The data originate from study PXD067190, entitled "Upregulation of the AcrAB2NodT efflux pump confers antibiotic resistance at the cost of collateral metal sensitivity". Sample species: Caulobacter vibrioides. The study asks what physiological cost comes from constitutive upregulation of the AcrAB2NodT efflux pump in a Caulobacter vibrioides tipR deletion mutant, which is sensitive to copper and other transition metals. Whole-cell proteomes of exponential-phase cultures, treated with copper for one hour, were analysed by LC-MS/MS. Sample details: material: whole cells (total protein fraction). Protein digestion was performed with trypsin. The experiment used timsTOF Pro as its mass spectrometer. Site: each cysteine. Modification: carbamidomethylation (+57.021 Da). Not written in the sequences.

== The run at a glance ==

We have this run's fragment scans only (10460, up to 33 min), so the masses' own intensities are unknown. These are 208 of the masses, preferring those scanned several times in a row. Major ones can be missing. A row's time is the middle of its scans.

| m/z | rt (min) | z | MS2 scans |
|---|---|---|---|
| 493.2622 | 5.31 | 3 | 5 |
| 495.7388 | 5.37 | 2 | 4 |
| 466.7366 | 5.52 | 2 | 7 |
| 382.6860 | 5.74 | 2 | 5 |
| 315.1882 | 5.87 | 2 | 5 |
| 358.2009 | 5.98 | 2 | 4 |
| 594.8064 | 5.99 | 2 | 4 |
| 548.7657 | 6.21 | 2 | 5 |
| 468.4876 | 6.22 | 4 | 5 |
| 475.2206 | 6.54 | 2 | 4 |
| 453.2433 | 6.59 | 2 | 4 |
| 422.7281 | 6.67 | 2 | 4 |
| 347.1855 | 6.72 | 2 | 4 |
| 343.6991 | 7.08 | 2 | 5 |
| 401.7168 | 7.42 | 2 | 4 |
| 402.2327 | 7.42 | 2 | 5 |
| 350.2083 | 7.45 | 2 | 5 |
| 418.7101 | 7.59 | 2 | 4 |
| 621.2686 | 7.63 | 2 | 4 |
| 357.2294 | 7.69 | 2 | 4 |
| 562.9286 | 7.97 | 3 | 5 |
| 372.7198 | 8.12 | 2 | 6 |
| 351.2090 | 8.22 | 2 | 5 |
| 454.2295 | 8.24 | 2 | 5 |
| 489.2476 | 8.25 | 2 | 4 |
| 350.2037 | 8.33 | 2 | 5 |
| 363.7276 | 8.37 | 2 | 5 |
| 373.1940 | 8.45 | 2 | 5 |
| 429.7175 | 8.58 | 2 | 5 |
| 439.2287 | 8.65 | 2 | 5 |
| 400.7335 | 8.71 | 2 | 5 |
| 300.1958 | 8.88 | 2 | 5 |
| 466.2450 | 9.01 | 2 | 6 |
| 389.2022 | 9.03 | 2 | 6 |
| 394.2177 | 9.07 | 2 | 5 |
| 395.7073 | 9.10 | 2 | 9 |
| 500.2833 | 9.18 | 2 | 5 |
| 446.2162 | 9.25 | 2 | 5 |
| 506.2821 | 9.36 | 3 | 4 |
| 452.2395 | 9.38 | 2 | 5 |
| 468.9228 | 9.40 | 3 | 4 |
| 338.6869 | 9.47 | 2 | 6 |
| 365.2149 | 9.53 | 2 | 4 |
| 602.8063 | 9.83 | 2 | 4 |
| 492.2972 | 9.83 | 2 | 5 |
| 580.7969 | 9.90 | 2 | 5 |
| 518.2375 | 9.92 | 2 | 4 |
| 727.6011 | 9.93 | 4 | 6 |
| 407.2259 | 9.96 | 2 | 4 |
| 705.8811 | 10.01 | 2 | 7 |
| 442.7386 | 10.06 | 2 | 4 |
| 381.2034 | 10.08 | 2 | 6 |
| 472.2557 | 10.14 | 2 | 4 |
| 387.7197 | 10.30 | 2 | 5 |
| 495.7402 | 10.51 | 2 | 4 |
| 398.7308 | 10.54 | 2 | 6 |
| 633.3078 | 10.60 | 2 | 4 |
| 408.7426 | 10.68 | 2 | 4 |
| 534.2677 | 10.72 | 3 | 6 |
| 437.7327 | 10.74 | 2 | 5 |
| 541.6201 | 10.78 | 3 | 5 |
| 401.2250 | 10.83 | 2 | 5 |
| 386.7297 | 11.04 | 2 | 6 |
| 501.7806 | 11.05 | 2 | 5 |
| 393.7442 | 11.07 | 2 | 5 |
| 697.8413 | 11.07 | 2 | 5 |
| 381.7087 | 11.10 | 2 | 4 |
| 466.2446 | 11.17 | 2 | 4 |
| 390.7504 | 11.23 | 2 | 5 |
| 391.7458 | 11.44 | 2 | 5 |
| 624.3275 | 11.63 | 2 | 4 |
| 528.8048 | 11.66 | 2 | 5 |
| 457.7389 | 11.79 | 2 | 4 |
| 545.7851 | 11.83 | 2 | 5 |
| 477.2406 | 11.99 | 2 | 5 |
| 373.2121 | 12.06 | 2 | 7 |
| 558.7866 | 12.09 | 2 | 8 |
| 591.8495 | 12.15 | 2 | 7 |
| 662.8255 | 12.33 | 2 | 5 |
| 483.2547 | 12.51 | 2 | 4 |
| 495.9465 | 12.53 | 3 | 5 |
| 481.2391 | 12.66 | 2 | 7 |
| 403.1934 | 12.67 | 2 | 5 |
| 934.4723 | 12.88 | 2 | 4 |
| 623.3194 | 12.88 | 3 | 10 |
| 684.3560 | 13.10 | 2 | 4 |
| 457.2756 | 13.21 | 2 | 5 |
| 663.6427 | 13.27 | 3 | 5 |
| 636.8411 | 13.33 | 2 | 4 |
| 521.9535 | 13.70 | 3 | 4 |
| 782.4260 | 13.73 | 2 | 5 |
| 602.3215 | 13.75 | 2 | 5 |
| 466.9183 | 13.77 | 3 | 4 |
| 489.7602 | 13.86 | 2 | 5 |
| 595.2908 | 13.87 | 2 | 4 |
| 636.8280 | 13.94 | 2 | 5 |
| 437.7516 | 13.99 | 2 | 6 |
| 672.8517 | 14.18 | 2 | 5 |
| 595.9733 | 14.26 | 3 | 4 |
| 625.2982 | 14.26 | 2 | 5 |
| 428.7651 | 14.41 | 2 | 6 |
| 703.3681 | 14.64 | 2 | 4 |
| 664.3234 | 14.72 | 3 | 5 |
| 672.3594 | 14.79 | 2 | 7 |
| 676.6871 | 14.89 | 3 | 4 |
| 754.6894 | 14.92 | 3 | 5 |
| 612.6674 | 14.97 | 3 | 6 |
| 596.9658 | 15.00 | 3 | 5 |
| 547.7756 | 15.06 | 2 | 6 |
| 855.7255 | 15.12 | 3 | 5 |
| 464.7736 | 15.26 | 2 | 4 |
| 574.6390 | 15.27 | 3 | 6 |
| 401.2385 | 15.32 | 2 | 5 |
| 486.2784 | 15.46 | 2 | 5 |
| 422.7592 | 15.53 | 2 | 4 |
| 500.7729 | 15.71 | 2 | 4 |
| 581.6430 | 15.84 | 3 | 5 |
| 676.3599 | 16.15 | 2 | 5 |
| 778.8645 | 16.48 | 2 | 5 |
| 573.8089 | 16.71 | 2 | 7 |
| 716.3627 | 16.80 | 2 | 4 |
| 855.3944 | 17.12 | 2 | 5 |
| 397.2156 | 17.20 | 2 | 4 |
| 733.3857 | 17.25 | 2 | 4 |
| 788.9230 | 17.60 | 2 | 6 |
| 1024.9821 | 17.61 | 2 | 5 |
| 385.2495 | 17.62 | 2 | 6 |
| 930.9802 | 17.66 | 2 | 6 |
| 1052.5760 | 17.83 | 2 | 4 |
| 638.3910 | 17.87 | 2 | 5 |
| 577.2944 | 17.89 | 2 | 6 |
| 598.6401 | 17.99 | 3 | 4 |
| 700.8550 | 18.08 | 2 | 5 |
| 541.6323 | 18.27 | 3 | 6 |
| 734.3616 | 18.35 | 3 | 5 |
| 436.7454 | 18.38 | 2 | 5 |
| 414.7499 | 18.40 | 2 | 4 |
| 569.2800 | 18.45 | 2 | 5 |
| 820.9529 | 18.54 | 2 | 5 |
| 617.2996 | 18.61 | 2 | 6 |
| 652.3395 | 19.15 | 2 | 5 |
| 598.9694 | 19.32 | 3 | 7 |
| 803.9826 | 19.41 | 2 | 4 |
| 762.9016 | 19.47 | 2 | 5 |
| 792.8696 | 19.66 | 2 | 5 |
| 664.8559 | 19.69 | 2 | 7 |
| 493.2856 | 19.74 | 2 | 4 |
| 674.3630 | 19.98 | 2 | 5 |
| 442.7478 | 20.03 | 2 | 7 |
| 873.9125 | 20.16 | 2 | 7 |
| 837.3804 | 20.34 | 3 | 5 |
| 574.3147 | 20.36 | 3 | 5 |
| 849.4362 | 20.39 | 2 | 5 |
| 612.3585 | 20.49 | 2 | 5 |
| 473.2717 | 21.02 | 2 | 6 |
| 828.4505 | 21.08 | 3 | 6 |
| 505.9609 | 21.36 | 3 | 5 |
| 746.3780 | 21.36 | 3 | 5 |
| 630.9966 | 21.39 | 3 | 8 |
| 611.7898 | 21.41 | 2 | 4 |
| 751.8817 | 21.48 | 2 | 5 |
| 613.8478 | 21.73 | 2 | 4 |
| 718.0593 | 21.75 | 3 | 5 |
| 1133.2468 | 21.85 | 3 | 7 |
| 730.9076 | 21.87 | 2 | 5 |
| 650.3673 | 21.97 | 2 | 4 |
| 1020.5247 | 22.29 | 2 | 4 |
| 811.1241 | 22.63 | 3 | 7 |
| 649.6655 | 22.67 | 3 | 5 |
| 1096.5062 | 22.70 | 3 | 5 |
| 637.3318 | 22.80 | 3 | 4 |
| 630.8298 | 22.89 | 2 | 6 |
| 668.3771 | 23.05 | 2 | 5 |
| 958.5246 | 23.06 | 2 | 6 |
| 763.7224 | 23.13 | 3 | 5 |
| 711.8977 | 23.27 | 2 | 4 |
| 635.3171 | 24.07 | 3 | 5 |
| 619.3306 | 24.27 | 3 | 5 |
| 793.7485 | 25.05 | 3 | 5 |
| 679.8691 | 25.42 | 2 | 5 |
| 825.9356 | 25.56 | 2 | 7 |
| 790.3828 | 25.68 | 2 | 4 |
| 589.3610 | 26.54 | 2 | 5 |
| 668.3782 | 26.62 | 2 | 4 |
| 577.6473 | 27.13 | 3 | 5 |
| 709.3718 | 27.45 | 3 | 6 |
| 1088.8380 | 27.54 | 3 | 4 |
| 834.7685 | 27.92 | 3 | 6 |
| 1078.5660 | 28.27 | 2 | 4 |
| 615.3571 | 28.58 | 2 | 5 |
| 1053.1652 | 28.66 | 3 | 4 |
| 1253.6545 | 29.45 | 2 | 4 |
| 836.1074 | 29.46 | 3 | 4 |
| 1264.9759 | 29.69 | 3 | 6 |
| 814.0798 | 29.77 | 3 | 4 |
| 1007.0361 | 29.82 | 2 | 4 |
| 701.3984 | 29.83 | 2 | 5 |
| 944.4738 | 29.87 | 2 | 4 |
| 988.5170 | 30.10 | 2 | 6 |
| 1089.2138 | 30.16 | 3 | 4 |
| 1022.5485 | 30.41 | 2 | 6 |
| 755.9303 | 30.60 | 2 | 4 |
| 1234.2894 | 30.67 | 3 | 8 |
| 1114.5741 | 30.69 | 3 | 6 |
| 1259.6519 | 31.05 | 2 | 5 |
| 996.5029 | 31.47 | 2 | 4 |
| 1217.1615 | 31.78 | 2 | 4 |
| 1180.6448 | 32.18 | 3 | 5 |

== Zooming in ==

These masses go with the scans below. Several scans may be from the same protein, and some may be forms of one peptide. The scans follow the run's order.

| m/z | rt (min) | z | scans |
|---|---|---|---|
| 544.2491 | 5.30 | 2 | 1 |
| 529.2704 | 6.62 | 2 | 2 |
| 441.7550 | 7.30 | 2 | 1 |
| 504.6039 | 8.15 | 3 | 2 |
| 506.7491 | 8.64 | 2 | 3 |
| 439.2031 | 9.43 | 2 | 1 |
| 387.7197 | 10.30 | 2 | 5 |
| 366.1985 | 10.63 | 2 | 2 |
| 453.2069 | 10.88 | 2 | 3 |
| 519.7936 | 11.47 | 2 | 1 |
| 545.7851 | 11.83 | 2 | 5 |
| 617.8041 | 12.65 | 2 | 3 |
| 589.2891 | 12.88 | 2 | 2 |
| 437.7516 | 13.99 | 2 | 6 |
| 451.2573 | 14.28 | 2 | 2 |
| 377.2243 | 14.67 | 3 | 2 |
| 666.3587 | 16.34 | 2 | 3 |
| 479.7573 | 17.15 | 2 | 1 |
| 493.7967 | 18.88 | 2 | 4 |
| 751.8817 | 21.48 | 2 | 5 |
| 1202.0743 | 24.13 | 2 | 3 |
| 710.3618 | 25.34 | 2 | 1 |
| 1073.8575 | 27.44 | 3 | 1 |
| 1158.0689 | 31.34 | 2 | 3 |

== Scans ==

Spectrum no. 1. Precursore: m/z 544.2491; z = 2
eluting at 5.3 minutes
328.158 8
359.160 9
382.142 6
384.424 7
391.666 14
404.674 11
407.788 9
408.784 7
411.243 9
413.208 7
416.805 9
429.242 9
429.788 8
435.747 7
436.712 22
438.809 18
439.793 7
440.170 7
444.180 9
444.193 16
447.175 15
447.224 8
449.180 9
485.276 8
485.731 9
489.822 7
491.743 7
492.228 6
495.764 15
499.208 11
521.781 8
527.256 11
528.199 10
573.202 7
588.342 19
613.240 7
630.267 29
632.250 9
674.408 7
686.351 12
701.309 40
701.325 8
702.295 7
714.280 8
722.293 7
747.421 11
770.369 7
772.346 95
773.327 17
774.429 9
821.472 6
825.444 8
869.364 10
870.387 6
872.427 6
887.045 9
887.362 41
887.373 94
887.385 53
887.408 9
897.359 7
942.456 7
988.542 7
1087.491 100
Peaks accounted for:
- 630.267: y5
- 701.309: y6 +A
- 772.346: y7 +A
- 887.373: y8 +D
- 444.193: y8 2+
- 869.364: y8-H2O
- 1087.491: p
- 440.170: int. AACH
Possible identities:
* SIDAACHSAR, probability 90%
Protein: N-succinylglutamate 5-semialdehyde dehydrogenase 1 (astD1, Q9AAL5)

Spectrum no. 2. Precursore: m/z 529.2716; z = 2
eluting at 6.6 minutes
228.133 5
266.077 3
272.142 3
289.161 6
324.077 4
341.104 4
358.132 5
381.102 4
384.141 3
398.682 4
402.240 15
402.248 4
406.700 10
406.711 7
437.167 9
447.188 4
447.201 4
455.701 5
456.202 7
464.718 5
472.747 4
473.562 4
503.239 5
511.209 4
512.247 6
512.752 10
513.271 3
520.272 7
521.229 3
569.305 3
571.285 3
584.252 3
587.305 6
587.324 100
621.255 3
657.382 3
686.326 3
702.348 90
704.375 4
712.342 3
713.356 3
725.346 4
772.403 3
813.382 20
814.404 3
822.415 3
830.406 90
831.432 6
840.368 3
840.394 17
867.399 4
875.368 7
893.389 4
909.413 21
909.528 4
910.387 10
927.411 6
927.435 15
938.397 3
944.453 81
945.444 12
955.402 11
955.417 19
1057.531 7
Peaks accounted for:
- 289.161: y2 +NR
- 402.248: y3 +L
- 587.324: y5 +GQ
- 702.348: y6 +D
- 830.406: y7 +Q
- 944.453: y8 +N
- 228.133: b2 +IN
- 513.271: y4-NH3
- 813.382: y7-NH3
- 406.700: y7-H2O 2+
- 927.435: y8-NH3
- 511.209: b5-NH3
- 520.272: p-H2O 2+
- 1057.531: p
- 358.132: int. NQD
Possible identities:
* INQDGQLNR, probability 99%
Protein: TonB-dependent receptor (CC_3013, Q9A430)

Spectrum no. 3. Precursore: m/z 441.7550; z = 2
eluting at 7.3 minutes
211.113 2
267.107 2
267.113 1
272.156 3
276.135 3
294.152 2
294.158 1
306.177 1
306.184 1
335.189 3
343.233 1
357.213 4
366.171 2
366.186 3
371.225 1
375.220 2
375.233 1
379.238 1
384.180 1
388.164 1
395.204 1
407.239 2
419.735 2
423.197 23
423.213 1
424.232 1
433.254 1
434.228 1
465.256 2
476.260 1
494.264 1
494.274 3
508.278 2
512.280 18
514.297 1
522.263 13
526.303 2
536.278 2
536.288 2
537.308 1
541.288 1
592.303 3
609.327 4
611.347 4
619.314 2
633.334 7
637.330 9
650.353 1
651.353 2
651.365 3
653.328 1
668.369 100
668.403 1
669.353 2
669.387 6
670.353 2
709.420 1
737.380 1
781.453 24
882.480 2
Peaks accounted for:
- 375.220: y3 +EVK
- 512.280: y4 +H
- 611.347: y5 +V
- 306.177: y5 2+
- 668.369: y6 +G
- 781.453: y7 +L
- 272.156: b3 +TLG
- 371.225: b4 +V
- 508.278: b5 +H
- 637.330: b6 +E
- 357.213: y3-H2O
- 494.274: y4-H2O
- 650.353: y6-H2O
- 619.314: b6-H2O
- 343.233: a4
- 609.327: a6
- 267.107: int. HE
- 294.152: int. GVH
- 407.239: int. LGVH
- 423.197: int. GVHE
Possible identities:
* TLGVHEVK, probability 99%
Protein: Large ribosomal subunit protein bL9 (rplI, Q9A7Q3)

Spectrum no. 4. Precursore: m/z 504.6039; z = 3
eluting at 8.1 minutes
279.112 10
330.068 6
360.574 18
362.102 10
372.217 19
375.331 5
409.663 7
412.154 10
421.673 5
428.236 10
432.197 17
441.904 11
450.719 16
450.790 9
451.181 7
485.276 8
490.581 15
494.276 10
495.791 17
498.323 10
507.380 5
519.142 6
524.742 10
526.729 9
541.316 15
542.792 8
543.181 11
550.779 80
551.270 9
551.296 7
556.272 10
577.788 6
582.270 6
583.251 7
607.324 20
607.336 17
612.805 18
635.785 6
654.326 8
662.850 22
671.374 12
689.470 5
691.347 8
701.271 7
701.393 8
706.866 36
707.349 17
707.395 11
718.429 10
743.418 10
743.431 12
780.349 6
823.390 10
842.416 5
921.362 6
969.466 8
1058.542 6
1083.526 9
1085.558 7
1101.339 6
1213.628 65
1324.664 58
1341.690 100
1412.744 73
Peaks accounted for:
- 743.431: y6
- 372.217: y6 2+
- 550.779: y9 2+ +NQD
- 1213.628: y10 +I
- 607.324: y10 2+
- 1341.690: y11 +Q
- 1412.744: y12 +A
- 706.866: y12 2+
- 428.236: y3-NH3
- 541.316: y4-NH3
- 1083.526: y9-NH3
- 1324.664: y11-NH3
- 662.850: y11-NH3 2+
Possible identities:
* VAQINQDGQLNRR, probability 90%
Protein: TonB-dependent receptor (CC_3013, Q9A430)

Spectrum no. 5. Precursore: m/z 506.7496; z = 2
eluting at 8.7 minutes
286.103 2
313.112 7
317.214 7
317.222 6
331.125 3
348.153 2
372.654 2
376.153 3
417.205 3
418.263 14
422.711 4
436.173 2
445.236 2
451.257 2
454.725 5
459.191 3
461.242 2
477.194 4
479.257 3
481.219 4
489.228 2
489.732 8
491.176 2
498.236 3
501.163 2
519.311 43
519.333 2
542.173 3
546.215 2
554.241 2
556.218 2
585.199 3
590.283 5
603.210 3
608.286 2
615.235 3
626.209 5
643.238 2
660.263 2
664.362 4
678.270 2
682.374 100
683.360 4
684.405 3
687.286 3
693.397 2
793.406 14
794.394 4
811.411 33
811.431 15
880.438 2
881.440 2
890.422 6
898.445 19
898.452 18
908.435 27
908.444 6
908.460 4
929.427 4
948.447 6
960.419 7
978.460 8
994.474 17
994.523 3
Peaks accounted for:
- 317.222: y3 +IGK
- 418.263: y4 +T
- 519.311: y5 +T
- 682.374: y6 +Y
- 811.411: y7 +E
- 898.452: y8 +S
- 331.125: b3 +NSE
- 664.362: y6-H2O
- 793.406: y7-H2O
- 794.394: y7-NH3
- 880.438: y8-H2O
- 881.440: y8-NH3
- 313.112: b3-H2O
- 678.270: b6-H2O
- 498.236: p-NH3 2+
Possible identities:
* NSEYTTIGK, probability 99%
Protein: TonB-dependent receptor (CC_3013, Q9A430)

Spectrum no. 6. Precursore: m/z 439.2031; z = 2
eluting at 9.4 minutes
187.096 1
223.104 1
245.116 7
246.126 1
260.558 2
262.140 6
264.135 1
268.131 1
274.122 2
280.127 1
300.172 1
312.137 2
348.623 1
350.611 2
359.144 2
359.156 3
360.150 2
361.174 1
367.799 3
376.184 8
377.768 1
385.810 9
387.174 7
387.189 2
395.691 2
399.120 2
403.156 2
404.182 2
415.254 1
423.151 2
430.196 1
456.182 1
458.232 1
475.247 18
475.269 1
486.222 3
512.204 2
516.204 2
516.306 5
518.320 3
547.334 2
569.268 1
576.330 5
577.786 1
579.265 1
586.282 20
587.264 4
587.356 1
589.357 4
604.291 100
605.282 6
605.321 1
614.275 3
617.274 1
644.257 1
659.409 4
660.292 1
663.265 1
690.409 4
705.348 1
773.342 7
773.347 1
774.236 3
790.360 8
Peaks accounted for:
- 262.140: y2 +DK
- 376.184: y3 +N
- 475.247: y4 +V
- 604.291: y5 +E
- 790.360: y6 +W
- 395.691: y6 2+
- 274.122: b2 +SW
- 403.156: b3 +E
- 245.116: y2-NH3
- 359.156: y3-NH3
- 458.232: y4-NH3
- 586.282: y5-H2O
- 587.264: y5-NH3
- 773.347: y6-NH3
- 387.174: y6-NH3 2+
- 246.126: a2
- 430.196: p-H2O 2+
Possible identities:
* SWEVNDK, probability 98%
Protein: TonB-dependent receptor (CC_3013, Q9A430)

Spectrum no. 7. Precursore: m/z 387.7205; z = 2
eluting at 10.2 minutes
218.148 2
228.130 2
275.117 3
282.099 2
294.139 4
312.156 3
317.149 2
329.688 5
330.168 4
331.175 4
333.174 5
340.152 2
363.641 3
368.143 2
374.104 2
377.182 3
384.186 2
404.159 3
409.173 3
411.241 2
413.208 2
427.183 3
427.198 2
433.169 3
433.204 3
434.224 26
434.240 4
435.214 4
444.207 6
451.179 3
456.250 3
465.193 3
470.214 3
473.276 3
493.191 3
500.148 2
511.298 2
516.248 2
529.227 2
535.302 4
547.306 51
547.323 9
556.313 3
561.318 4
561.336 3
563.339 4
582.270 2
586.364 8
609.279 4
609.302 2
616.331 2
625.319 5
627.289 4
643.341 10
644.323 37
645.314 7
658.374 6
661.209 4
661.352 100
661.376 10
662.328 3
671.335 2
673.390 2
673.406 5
Peaks accounted for:
- 218.148: y2 +AK
- 333.174: y3 +D
- 434.224: y4 +T
- 547.306: y5 +L
- 661.352: y6 +N
- 331.175: y6 2+
- 228.130: b2 +IN
- 643.341: y6-H2O
- 644.323: y6-NH3
- 444.207: int. NLTD
Possible identities:
* INLTDAK, probability 95%
Protein: TonB-dependent receptor (CC_3013, Q9A430)

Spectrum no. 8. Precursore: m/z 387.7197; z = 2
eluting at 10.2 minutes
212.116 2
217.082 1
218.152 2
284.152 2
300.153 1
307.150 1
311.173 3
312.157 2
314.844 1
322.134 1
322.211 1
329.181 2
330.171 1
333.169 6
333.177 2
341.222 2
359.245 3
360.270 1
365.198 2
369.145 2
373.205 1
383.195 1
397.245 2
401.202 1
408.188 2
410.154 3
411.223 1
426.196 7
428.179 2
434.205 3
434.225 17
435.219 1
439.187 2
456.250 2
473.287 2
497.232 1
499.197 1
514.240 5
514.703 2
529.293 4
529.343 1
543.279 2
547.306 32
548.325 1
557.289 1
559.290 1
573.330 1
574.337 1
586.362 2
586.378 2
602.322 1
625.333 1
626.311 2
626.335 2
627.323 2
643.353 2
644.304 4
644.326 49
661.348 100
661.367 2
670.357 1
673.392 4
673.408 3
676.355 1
Same precursor as scan 7 and at about the same time. Shared peaks include scan 7's y2, y3, y4, y5 and y6.
Peaks accounted for:
- 218.152: y2 +AK
- 333.177: y3 +D
- 434.225: y4 +T
- 547.306: y5 +L
- 661.348: y6 +N
- 341.222: b3 +INL
- 557.289: b5 +TD
- 529.293: y5-H2O
- 643.353: y6-H2O
- 644.326: y6-NH3
- 217.082: int. TD
- 311.173: int. NLT-H2O
- 329.181: int. NLT
- 401.202: int. LTDA
Possible identities:
* INLTDAK, probability 95%
Protein: TonB-dependent receptor (CC_3013, Q9A430)

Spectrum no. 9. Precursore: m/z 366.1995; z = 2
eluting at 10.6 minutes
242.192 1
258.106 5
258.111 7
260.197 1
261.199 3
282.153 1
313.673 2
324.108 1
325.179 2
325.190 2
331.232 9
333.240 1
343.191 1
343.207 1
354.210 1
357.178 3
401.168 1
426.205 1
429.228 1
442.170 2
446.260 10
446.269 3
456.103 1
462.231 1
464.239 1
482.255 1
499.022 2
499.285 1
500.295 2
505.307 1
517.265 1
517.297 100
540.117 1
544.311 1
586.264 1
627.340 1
Peaks accounted for:
- 260.197: y2 +IK
- 331.232: y3 +A
- 446.260: y4 +D
- 517.297: y5 +A
- 401.168: b4
- 429.228: y4-NH3
- 499.285: y5-H2O
- 258.106: int. ADA
- 357.178: int. VADA
Possible identities:
* DVADAIK, probability 99%
Protein: Large ribosomal subunit protein bL9 (rplI, Q9A7Q3)

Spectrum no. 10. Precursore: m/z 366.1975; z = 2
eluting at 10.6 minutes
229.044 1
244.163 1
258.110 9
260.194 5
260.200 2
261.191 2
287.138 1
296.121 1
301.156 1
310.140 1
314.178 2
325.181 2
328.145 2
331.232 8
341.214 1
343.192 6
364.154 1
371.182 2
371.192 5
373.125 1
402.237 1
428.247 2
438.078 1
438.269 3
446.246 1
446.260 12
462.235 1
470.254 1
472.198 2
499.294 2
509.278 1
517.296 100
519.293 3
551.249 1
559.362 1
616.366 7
Same precursor as scan 9 and at about the same time. The peaks in common include that scan's y2, y3, y4 and y5.
Peaks accounted for:
- 260.200: y2 +IK
- 331.232: y3 +A
- 446.260: y4 +D
- 517.296: y5 +A
- 616.366: y6 +V
- 472.198: b5
- 428.247: y4-H2O
- 499.294: y5-H2O
- 258.110: int. ADA
- 371.192: int. ADAI
Possible identities:
* DVADAIK, probability 99%
Protein: Large ribosomal subunit protein bL9 (rplI, Q9A7Q3)

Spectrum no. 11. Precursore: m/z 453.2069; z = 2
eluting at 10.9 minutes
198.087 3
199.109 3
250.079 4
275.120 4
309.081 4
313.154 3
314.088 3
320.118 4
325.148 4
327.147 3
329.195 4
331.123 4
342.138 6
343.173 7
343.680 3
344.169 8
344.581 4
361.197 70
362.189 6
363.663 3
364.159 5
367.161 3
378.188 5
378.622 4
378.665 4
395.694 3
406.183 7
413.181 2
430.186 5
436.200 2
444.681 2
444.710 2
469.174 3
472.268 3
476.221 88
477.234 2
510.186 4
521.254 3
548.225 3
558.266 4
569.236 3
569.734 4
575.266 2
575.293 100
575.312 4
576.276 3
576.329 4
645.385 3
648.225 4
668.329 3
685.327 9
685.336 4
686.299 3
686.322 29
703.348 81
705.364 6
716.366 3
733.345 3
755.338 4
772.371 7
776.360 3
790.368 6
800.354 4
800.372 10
Peaks accounted for:
- 361.197: y2 +WR
- 476.221: y3 +D
- 575.293: y4 +V
- 703.348: y5 +Q
- 790.368: y6 +S
- 395.694: y6 2+
- 331.123: b3 +DSQ
- 430.186: b4 +V
- 344.169: y2-NH3
- 558.266: y4-NH3
- 685.336: y5-H2O
- 686.322: y5-NH3
- 343.173: y5-H2O 2+
- 772.371: y6-H2O
Possible identities:
* DSQVDWR, probability 99%
Protein: TonB-dependent receptor (CC_3013, Q9A430)

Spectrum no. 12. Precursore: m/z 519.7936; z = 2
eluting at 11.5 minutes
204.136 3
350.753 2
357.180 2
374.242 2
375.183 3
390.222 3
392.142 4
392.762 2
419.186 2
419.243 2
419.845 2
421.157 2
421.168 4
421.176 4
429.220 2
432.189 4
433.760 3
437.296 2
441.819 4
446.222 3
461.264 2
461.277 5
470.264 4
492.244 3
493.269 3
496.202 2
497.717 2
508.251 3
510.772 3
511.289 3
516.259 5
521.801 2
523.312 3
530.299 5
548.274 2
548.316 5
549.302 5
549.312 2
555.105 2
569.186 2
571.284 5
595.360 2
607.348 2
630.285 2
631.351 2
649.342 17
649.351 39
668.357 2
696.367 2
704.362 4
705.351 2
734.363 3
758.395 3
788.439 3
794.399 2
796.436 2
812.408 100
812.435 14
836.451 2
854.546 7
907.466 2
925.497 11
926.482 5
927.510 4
Peaks accounted for:
- 204.136: y2 +GK
- 374.242: y4 +VA
- 461.277: y5 +S
- 649.351: y7 +TS
- 812.408: y8 +Y
- 925.497: y9 +I
- 530.299: y6-H2O
- 631.351: y7-H2O
- 794.399: y8-H2O
- 511.289: p-NH3 2+
Possible identities:
* IIYTSSVAGK, probability 99%
Protein: TonB-dependent receptor (CC_3013, Q9A430)

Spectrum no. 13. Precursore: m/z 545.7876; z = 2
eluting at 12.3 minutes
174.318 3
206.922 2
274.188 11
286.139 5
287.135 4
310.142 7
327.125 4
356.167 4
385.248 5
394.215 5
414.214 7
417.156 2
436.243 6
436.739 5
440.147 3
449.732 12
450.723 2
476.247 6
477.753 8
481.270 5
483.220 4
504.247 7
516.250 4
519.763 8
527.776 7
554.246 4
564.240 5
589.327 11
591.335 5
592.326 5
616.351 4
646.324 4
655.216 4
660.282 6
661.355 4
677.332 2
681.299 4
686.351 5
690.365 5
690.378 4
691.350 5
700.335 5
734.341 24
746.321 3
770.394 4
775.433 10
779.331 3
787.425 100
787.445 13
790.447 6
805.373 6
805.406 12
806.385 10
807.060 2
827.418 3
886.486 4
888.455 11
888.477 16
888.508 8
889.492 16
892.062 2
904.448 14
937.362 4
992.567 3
Peaks accounted for:
- 274.188: y2 +VR
- 476.247: y4 +SD
- 589.327: y5 +I
- 690.378: y6 +T
- 787.425: y7 +P
- 394.215: y7 2+
- 888.477: y8 +T
- 770.394: y7-NH3
- 286.139: b3-H2O
Possible identities:
* TTTPTISDVR, probability 99%
Protein: TonB-dependent receptor (CC_3013, Q9A430)

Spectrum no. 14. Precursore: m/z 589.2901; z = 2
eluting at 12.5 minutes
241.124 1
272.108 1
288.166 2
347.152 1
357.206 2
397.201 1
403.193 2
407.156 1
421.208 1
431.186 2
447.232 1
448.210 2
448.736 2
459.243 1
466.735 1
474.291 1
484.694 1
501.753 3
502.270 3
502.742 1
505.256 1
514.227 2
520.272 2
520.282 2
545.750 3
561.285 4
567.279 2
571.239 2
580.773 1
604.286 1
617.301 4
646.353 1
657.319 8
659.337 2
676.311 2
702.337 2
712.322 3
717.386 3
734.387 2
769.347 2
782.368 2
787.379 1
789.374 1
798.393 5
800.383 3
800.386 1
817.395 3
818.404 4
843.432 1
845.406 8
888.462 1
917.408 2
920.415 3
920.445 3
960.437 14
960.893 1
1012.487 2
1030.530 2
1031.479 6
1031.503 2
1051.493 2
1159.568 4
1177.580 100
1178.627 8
Peaks accounted for:
- 448.210: y4
- 561.285: y5 +I
- 676.311: y6 +D
- 920.445: y8 +PF
- 502.270: b4
- 617.301: b5 +D
- 845.406: b7 +ID
- 960.437: b8 +D
- 1031.479: b9 +A
- 431.186: y4-NH3
- 403.193: y7-H2O 2+
- 241.124: b2-NH3
- 580.773: p-NH3 2+
- 1177.580: p
Possible identities:
* TRPFDIDDAK, probability 99%
Protein: TonB-dependent receptor (CC_3013, Q9A430)

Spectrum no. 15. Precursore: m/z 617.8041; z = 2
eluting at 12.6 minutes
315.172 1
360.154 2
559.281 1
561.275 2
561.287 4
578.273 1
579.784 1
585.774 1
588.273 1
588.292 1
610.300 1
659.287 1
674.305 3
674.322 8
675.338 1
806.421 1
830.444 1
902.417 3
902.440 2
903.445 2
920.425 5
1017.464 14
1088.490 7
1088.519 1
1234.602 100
Relative to scan 14, this peptide measures about 57.03 Da heavier. Shared peaks include that scan's y5 and y8. Moved by the same mass: scan 14's b5 to 674.322 (b6 here), b7 to 902.440 (b8 here), b8 to 1017.464 (b9 here), b9 to 1088.490 (b10 here).
Peaks accounted for:
- 561.287: y5
- 920.425: y8 +PFD
- 315.172: b3 +GTR
- 674.322: b6 +PFD
- 902.440: b8 +ID
- 1017.464: b9 +D
- 1088.490: b10 +A
- 659.287: y6-NH3
- 902.417: y8-H2O
- 1234.602: p
- 360.154: int. PFD
- 903.445: b8 isotope
Possible identities:
* GTRPFDIDDAK, probability 99%
Protein: TonB-dependent receptor (CC_3013, Q9A430)

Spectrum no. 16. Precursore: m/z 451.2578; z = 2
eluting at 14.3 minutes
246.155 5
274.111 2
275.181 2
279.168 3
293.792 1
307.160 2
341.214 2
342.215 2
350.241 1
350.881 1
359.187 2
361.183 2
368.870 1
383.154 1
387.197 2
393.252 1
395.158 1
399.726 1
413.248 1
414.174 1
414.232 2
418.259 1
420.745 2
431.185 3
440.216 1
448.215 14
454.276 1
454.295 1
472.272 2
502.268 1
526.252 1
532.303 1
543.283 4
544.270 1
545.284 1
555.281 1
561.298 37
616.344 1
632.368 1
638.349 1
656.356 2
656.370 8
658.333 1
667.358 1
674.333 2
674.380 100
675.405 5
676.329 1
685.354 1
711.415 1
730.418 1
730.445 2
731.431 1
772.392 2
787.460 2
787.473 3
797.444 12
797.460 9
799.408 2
Peaks accounted for:
- 246.155: y2 +AR
- 361.183: y3 +D
- 448.215: y4 +S
- 561.298: y5 +I
- 674.380: y6 +L
- 787.473: y7 +I
- 341.214: b3 +NIL
- 454.295: b4 +I
- 656.356: b6 +SD
- 431.185: y4-NH3
- 543.283: y5-H2O
- 544.270: y5-NH3
- 656.370: y6-H2O
- 638.349: b6-H2O
Possible identities:
* NILISDAR, probability 99%
Protein: TonB-dependent receptor (CC_3013, Q9A430)

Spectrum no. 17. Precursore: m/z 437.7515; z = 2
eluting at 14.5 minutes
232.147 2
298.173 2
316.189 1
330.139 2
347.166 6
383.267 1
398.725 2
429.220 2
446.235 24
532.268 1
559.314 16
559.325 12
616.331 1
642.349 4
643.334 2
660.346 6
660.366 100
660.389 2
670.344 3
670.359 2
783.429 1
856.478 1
Peaks accounted for:
- 347.166: y3 +DGR
- 446.235: y4 +V
- 559.325: y5 +L
- 660.366: y6 +T
- 316.189: b3 +TLT
- 330.139: y3-NH3
- 642.349: y6-H2O
- 643.334: y6-NH3
- 298.173: b3-H2O
Possible identities:
* TLTLVDGR, probability 99%
Protein: TonB-dependent receptor (CC_3013, Q9A430)

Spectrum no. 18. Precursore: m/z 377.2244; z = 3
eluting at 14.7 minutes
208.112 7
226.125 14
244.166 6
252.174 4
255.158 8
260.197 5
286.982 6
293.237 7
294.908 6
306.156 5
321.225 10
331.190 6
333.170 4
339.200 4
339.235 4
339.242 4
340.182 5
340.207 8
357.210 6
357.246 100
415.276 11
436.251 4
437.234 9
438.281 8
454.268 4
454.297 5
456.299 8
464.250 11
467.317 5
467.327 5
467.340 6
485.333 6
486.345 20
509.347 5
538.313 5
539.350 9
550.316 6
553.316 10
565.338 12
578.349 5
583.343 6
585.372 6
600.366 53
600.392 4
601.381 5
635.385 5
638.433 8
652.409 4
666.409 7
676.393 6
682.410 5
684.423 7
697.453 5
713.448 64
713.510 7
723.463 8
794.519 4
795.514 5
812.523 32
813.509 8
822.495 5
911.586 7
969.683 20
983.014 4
Peaks accounted for:
- 260.197: y2 +IK
- 357.246: y3 +P
- 485.333: y4 +K
- 600.366: y5 +D
- 713.448: y6 +L
- 812.523: y7 +V
- 911.586: y8 +V
- 456.299: y8 2+
- 339.235: y3-H2O
- 467.327: y4-H2O
- 583.343: y5-NH3
- 794.519: y7-H2O
- 357.210: int. LDK
Possible identities:
* SMVVLDKPIK, probability 99%
Protein: Large ribosomal subunit protein bL9 (rplI, Q9A7Q3)

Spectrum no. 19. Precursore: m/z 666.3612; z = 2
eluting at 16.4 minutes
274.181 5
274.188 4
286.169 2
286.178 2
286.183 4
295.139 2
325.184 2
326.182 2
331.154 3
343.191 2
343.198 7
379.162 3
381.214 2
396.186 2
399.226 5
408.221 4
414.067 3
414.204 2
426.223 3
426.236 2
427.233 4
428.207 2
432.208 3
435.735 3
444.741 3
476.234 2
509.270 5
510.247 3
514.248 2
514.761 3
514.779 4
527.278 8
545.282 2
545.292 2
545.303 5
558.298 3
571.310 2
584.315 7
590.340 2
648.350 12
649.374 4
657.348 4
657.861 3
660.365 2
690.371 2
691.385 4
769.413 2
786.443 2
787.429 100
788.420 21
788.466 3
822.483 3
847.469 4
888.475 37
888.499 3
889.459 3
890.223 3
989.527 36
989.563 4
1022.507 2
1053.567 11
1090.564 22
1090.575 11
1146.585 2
Relative to scan 13, this peptide measures about 241.15 Da heavier. Shared peaks include that scan's y2, y6, y7 and y8.
Peaks accounted for:
- 274.188: y2 +VR
- 690.371: y6
- 787.429: y7 +P
- 888.475: y8 +T
- 444.741: y8 2+
- 989.527: y9 +T
- 1090.575: y10 +T
- 343.198: b4
- 545.292: b6 +TT
- 571.310: y5-H2O
- 769.413: y7-H2O
- 435.735: y8-H2O 2+
- 325.184: b4-H2O
- 426.236: b5-H2O
- 527.278: b6-H2O
- 657.348: p-H2O 2+
- 286.178: int. AIT
- 399.226: int. PTIS
- 514.248: int. PTISD
Possible identities:
* GAITTTPTISDVR, probability 99%
Protein: TonB-dependent receptor (CC_3013, Q9A430)

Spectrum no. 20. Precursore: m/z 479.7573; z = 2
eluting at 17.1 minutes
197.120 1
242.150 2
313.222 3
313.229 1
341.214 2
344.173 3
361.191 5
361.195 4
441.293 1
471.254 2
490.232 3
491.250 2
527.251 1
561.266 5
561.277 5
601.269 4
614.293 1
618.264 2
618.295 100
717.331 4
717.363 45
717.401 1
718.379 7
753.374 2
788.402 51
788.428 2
Peaks accounted for:
- 361.195: y2 +WR
- 490.232: y3 +E
- 561.277: y4 +A
- 618.295: y5 +G
- 717.363: y6 +V
- 788.402: y7 +A
- 242.150: b3 +GLA
- 341.214: b4 +V
- 344.173: y2-NH3
- 601.269: y5-NH3
- 313.222: a4
- 471.254: p-NH3 2+
Possible identities:
* GLAVGAEWR, probability 99%
Protein: TonB-dependent receptor (CC_3013, Q9A430)

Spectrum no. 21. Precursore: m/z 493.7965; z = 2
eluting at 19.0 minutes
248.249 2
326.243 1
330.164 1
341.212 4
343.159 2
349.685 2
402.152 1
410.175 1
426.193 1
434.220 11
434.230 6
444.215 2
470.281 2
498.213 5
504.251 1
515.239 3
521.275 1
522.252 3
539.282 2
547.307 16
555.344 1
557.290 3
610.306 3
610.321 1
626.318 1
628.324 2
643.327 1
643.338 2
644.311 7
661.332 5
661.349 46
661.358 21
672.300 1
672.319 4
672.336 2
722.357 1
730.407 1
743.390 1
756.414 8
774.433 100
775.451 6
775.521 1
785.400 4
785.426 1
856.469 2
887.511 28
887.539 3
Against scan 7, this peptide measures about 212.15 Da heavier. Shared peaks include that scan's y4, y5 and y6.
Peaks accounted for:
- 434.220: y4
- 547.307: y5 +L
- 661.349: y6 +N
- 774.433: y7 +I
- 887.511: y8 +L
- 326.243: b3 +VLI
- 643.338: y6-H2O
- 756.414: y7-H2O
- 330.164: int. LTD
Possible identities:
* VLINLTDAK, probability 99%
Protein: TonB-dependent receptor (CC_3013, Q9A430)

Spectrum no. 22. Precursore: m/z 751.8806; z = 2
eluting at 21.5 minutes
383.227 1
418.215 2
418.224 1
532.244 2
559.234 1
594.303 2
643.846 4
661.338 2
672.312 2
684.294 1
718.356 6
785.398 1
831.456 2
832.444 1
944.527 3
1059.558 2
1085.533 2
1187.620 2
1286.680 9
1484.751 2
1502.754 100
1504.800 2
Peaks accounted for:
- 418.224: y3 +WGR
- 661.338: y5 +KD
- 718.356: y6 +G
- 831.456: y7 +I
- 944.527: y8 +I
- 1059.558: y9 +D
- 1187.620: y10 +Q
- 594.303: y10 2+
- 1286.680: y11 +V
- 643.846: y11 2+
- 559.234: b5
- 672.312: b6 +I
- 785.398: b7 +I
- 1085.533: b10 +GKD
- 1502.754: p
Possible identities:
* TDVQDIIGKDWGR, probability 99%
Protein: TonB-dependent receptor (CC_3013, Q9A430)

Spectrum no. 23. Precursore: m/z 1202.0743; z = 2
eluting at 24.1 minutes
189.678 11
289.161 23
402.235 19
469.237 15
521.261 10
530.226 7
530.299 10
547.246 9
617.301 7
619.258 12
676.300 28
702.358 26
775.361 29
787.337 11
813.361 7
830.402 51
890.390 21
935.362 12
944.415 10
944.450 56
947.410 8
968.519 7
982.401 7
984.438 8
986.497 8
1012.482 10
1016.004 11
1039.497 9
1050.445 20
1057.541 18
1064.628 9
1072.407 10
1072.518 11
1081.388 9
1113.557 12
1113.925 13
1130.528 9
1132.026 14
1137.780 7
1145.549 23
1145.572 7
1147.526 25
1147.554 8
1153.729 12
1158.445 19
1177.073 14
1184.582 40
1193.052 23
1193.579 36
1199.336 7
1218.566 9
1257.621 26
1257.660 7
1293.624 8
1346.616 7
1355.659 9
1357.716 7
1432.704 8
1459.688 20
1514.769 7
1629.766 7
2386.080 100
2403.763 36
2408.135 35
Relative to scan 2, this peptide measures about 1345.61 Da heavier. Shared peaks include that scan's y2, y6, y7 and y8.
Peaks accounted for:
- 289.161: y2 +NR
- 530.299: y4 +QL
- 702.358: y6 +DG
- 830.402: y7 +Q
- 944.450: y8 +N
- 1057.541: y9 +I
- 547.246: b5
- 676.300: b6 +E
- 775.361: b7 +V
- 890.390: b8 +D
- 947.410: b9 +G
- 1147.526: b11 +TV
- 1218.566: b12 +A
- 1346.616: b13 +Q
- 1459.688: b14 +I
- 530.226: b5-NH3
- 1193.052: p-H2O 2+
- 1193.579: p-NH3 2+
Possible identities:
* NFDGLEVDGTVAQINQDGQLNR, probability 99%
Protein: TonB-dependent receptor (CC_3013, Q9A430)

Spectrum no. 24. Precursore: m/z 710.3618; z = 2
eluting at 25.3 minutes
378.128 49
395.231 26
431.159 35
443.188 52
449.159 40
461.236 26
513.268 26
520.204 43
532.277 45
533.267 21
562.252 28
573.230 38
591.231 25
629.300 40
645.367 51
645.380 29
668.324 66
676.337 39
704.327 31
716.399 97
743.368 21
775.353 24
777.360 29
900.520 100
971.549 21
Peaks accounted for:
- 461.236: y4
- 532.277: y5 +A
- 645.367: y6 +L
- 716.399: y7 +A
- 900.520: y9 +AL
- 971.549: y10 +A
- 449.159: b4
- 520.204: b5 +A
- 591.231: b6 +A
- 704.327: b7 +L
- 775.353: b8 +A
- 431.159: b4-H2O
- 573.230: b6-H2O
- 378.128: int. DFD
Possible identities:
* ADFDAALALANATR, probability 90%
Protein: N-succinylglutamate 5-semialdehyde dehydrogenase 1 (astD1, Q9AAL5)

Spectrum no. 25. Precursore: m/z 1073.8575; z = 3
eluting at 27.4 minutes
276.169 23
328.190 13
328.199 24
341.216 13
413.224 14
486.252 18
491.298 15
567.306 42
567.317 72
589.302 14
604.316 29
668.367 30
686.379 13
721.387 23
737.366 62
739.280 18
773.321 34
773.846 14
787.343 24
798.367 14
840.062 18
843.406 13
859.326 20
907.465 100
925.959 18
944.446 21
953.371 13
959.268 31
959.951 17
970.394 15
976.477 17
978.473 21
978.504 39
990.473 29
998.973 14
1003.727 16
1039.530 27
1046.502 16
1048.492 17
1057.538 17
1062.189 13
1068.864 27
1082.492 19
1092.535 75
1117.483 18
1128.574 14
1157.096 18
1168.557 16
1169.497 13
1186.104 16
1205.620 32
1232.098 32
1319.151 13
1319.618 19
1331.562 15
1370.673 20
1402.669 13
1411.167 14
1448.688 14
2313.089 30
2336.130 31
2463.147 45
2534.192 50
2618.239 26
Peaks accounted for:
- 276.169: y2 +TR
- 737.366: y6
- 907.465: y8 +GI
- 978.504: y9 +A
- 1092.535: y10 +N
- 1205.620: y11 +L
- 1046.502: y19 2+
- 2463.147: y23
- 1232.098: y23 2+
- 2534.192: y24 +A
- 1411.167: y27 2+ +SVT
- 328.190: b3 +DVI
- 486.252: b5 +AS
- 686.379: b7 +VT
- 1057.538: b11
- 1128.574: b12 +A
- 1370.673: b14 +NQ
- 2313.089: b23
- 2618.239: y25-NH3
- 1402.669: y27-NH3 2+
- 567.317: b6-H2O
- 668.367: b7-H2O
- 1039.530: b11-H2O
Possible identities:
* DVIASVTAQTAANQCVNGDVLNAGICSTITR, probability 90%
Protein: TonB-dependent receptor (CC_3013, Q9A430)

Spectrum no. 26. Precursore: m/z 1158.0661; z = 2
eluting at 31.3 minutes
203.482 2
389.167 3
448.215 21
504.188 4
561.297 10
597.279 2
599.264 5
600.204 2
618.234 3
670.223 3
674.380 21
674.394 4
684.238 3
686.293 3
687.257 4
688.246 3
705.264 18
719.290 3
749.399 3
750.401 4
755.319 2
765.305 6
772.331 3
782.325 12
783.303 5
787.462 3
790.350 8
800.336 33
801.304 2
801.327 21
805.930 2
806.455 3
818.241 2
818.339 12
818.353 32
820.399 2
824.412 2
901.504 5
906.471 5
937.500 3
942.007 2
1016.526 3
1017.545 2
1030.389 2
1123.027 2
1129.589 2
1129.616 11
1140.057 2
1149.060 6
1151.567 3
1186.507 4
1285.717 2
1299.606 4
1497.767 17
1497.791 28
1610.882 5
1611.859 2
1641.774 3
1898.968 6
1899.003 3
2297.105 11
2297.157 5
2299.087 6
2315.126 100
Against scan 16, the neutral mass is about 1413.62 Da heavier. The peaks in common include scan 16's y4, y5, y6 and y7.
Peaks accounted for:
- 448.215: y4
- 561.297: y5 +I
- 674.380: y6 +L
- 787.462: y7 +I
- 901.504: y8 +N
- 1016.526: y9 +D
- 1129.616: y10 +L
- 1285.717: y12 +GV
- 1497.791: y14 +PD
- 749.399: y14 2+
- 1610.882: y15 +L
- 805.930: y15 2+
- 906.471: y17 2+ +NS
- 1898.968: y18 +S
- 504.188: b5
- 618.234: b6 +N
- 705.264: b7 +S
- 818.353: b8 +L
- 1186.507: b12
- 1299.606: b13 +L
- 1641.774: b16 +DNI
- 687.257: b7-H2O
- 688.246: b7-NH3
- 800.336: b8-H2O
- 801.327: b8-NH3
- 790.350: a8
- 1149.060: p-H2O 2+
- 2315.126: p
- 389.167: int. SDVS
Possible identities:
* DSDVSNSLPDGVLDNILISDAR, probability 99%
Protein: TonB-dependent receptor (CC_3013, Q9A430)

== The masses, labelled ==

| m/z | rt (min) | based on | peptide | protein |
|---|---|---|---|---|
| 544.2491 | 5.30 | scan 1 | SIDAACHSAR | astD1 |
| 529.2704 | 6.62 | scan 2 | INQDGQLNR | TonB-dependent receptor (Q9A430) |
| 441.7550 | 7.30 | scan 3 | TLGVHEVK | rplI |
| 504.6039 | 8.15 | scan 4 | VAQINQDGQLNRR | TonB-dependent receptor (Q9A430) |
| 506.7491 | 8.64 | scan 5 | NSEYTTIGK | TonB-dependent receptor (Q9A430) |
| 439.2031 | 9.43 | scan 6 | SWEVNDK | TonB-dependent receptor (Q9A430) |
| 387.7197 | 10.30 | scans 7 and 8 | INLTDAK | TonB-dependent receptor (Q9A430) |
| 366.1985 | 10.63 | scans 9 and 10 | DVADAIK | rplI |
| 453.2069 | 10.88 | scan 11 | DSQVDWR | TonB-dependent receptor (Q9A430) |
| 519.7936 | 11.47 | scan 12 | IIYTSSVAGK | TonB-dependent receptor (Q9A430) |
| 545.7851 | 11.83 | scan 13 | TTTPTISDVR | TonB-dependent receptor (Q9A430) |
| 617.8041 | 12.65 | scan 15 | GTRPFDIDDAK | TonB-dependent receptor (Q9A430) |
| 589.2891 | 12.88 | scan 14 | TRPFDIDDAK | TonB-dependent receptor (Q9A430) |
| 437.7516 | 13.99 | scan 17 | TLTLVDGR | TonB-dependent receptor (Q9A430) |
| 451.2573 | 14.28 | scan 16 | NILISDAR | TonB-dependent receptor (Q9A430) |
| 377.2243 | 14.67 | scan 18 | SMVVLDKPIK | rplI |
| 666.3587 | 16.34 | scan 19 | GAITTTPTISDVR | TonB-dependent receptor (Q9A430) |
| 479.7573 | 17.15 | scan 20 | GLAVGAEWR | TonB-dependent receptor (Q9A430) |
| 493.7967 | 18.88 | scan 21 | VLINLTDAK | TonB-dependent receptor (Q9A430) |
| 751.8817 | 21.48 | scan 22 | TDVQDIIGKDWGR | TonB-dependent receptor (Q9A430) |
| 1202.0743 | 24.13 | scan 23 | NFDGLEVDGTVAQINQDGQLNR | TonB-dependent receptor (Q9A430) |
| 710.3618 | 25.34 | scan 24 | ADFDAALALANATR | astD1 |
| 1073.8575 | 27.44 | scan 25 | DVIASVTAQTAANQCVNGDVLNAGICSTITR | TonB-dependent receptor (Q9A430) |
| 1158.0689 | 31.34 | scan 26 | DSDVSNSLPDGVLDNILISDAR | TonB-dependent receptor (Q9A430) |

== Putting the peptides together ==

- Scans 1 and 24: 2 peptides of N-succinylglutamate 5-semialdehyde dehydrogenase 1 (astD1, Q9AAL5). These scans cover residues 27-36 and 375-388 of its 472 residues.
- Scans 2, 4, 5, 6, 7, 8, 11, 12, 13, 14, 15, 16, 17, 19, 20, 21, 22, 23, 25 and 26: 19 peptides of TonB-dependent receptor (CC_3013, Q9A430). These scans cover residues 132-139, 191-213, 243-249, 259-280, 473-485, 663-671, 733-741, 794-802, 822-831, 873-903, 943-955, 999-1005 and 1023-1033 of its 1105 residues.
- Scans 3, 9, 10 and 18: 3 peptides of Large ribosomal subunit protein bL9 (rplI, Q9A7Q3). These scans cover residues 97-103 and 112-129 of its 194 residues.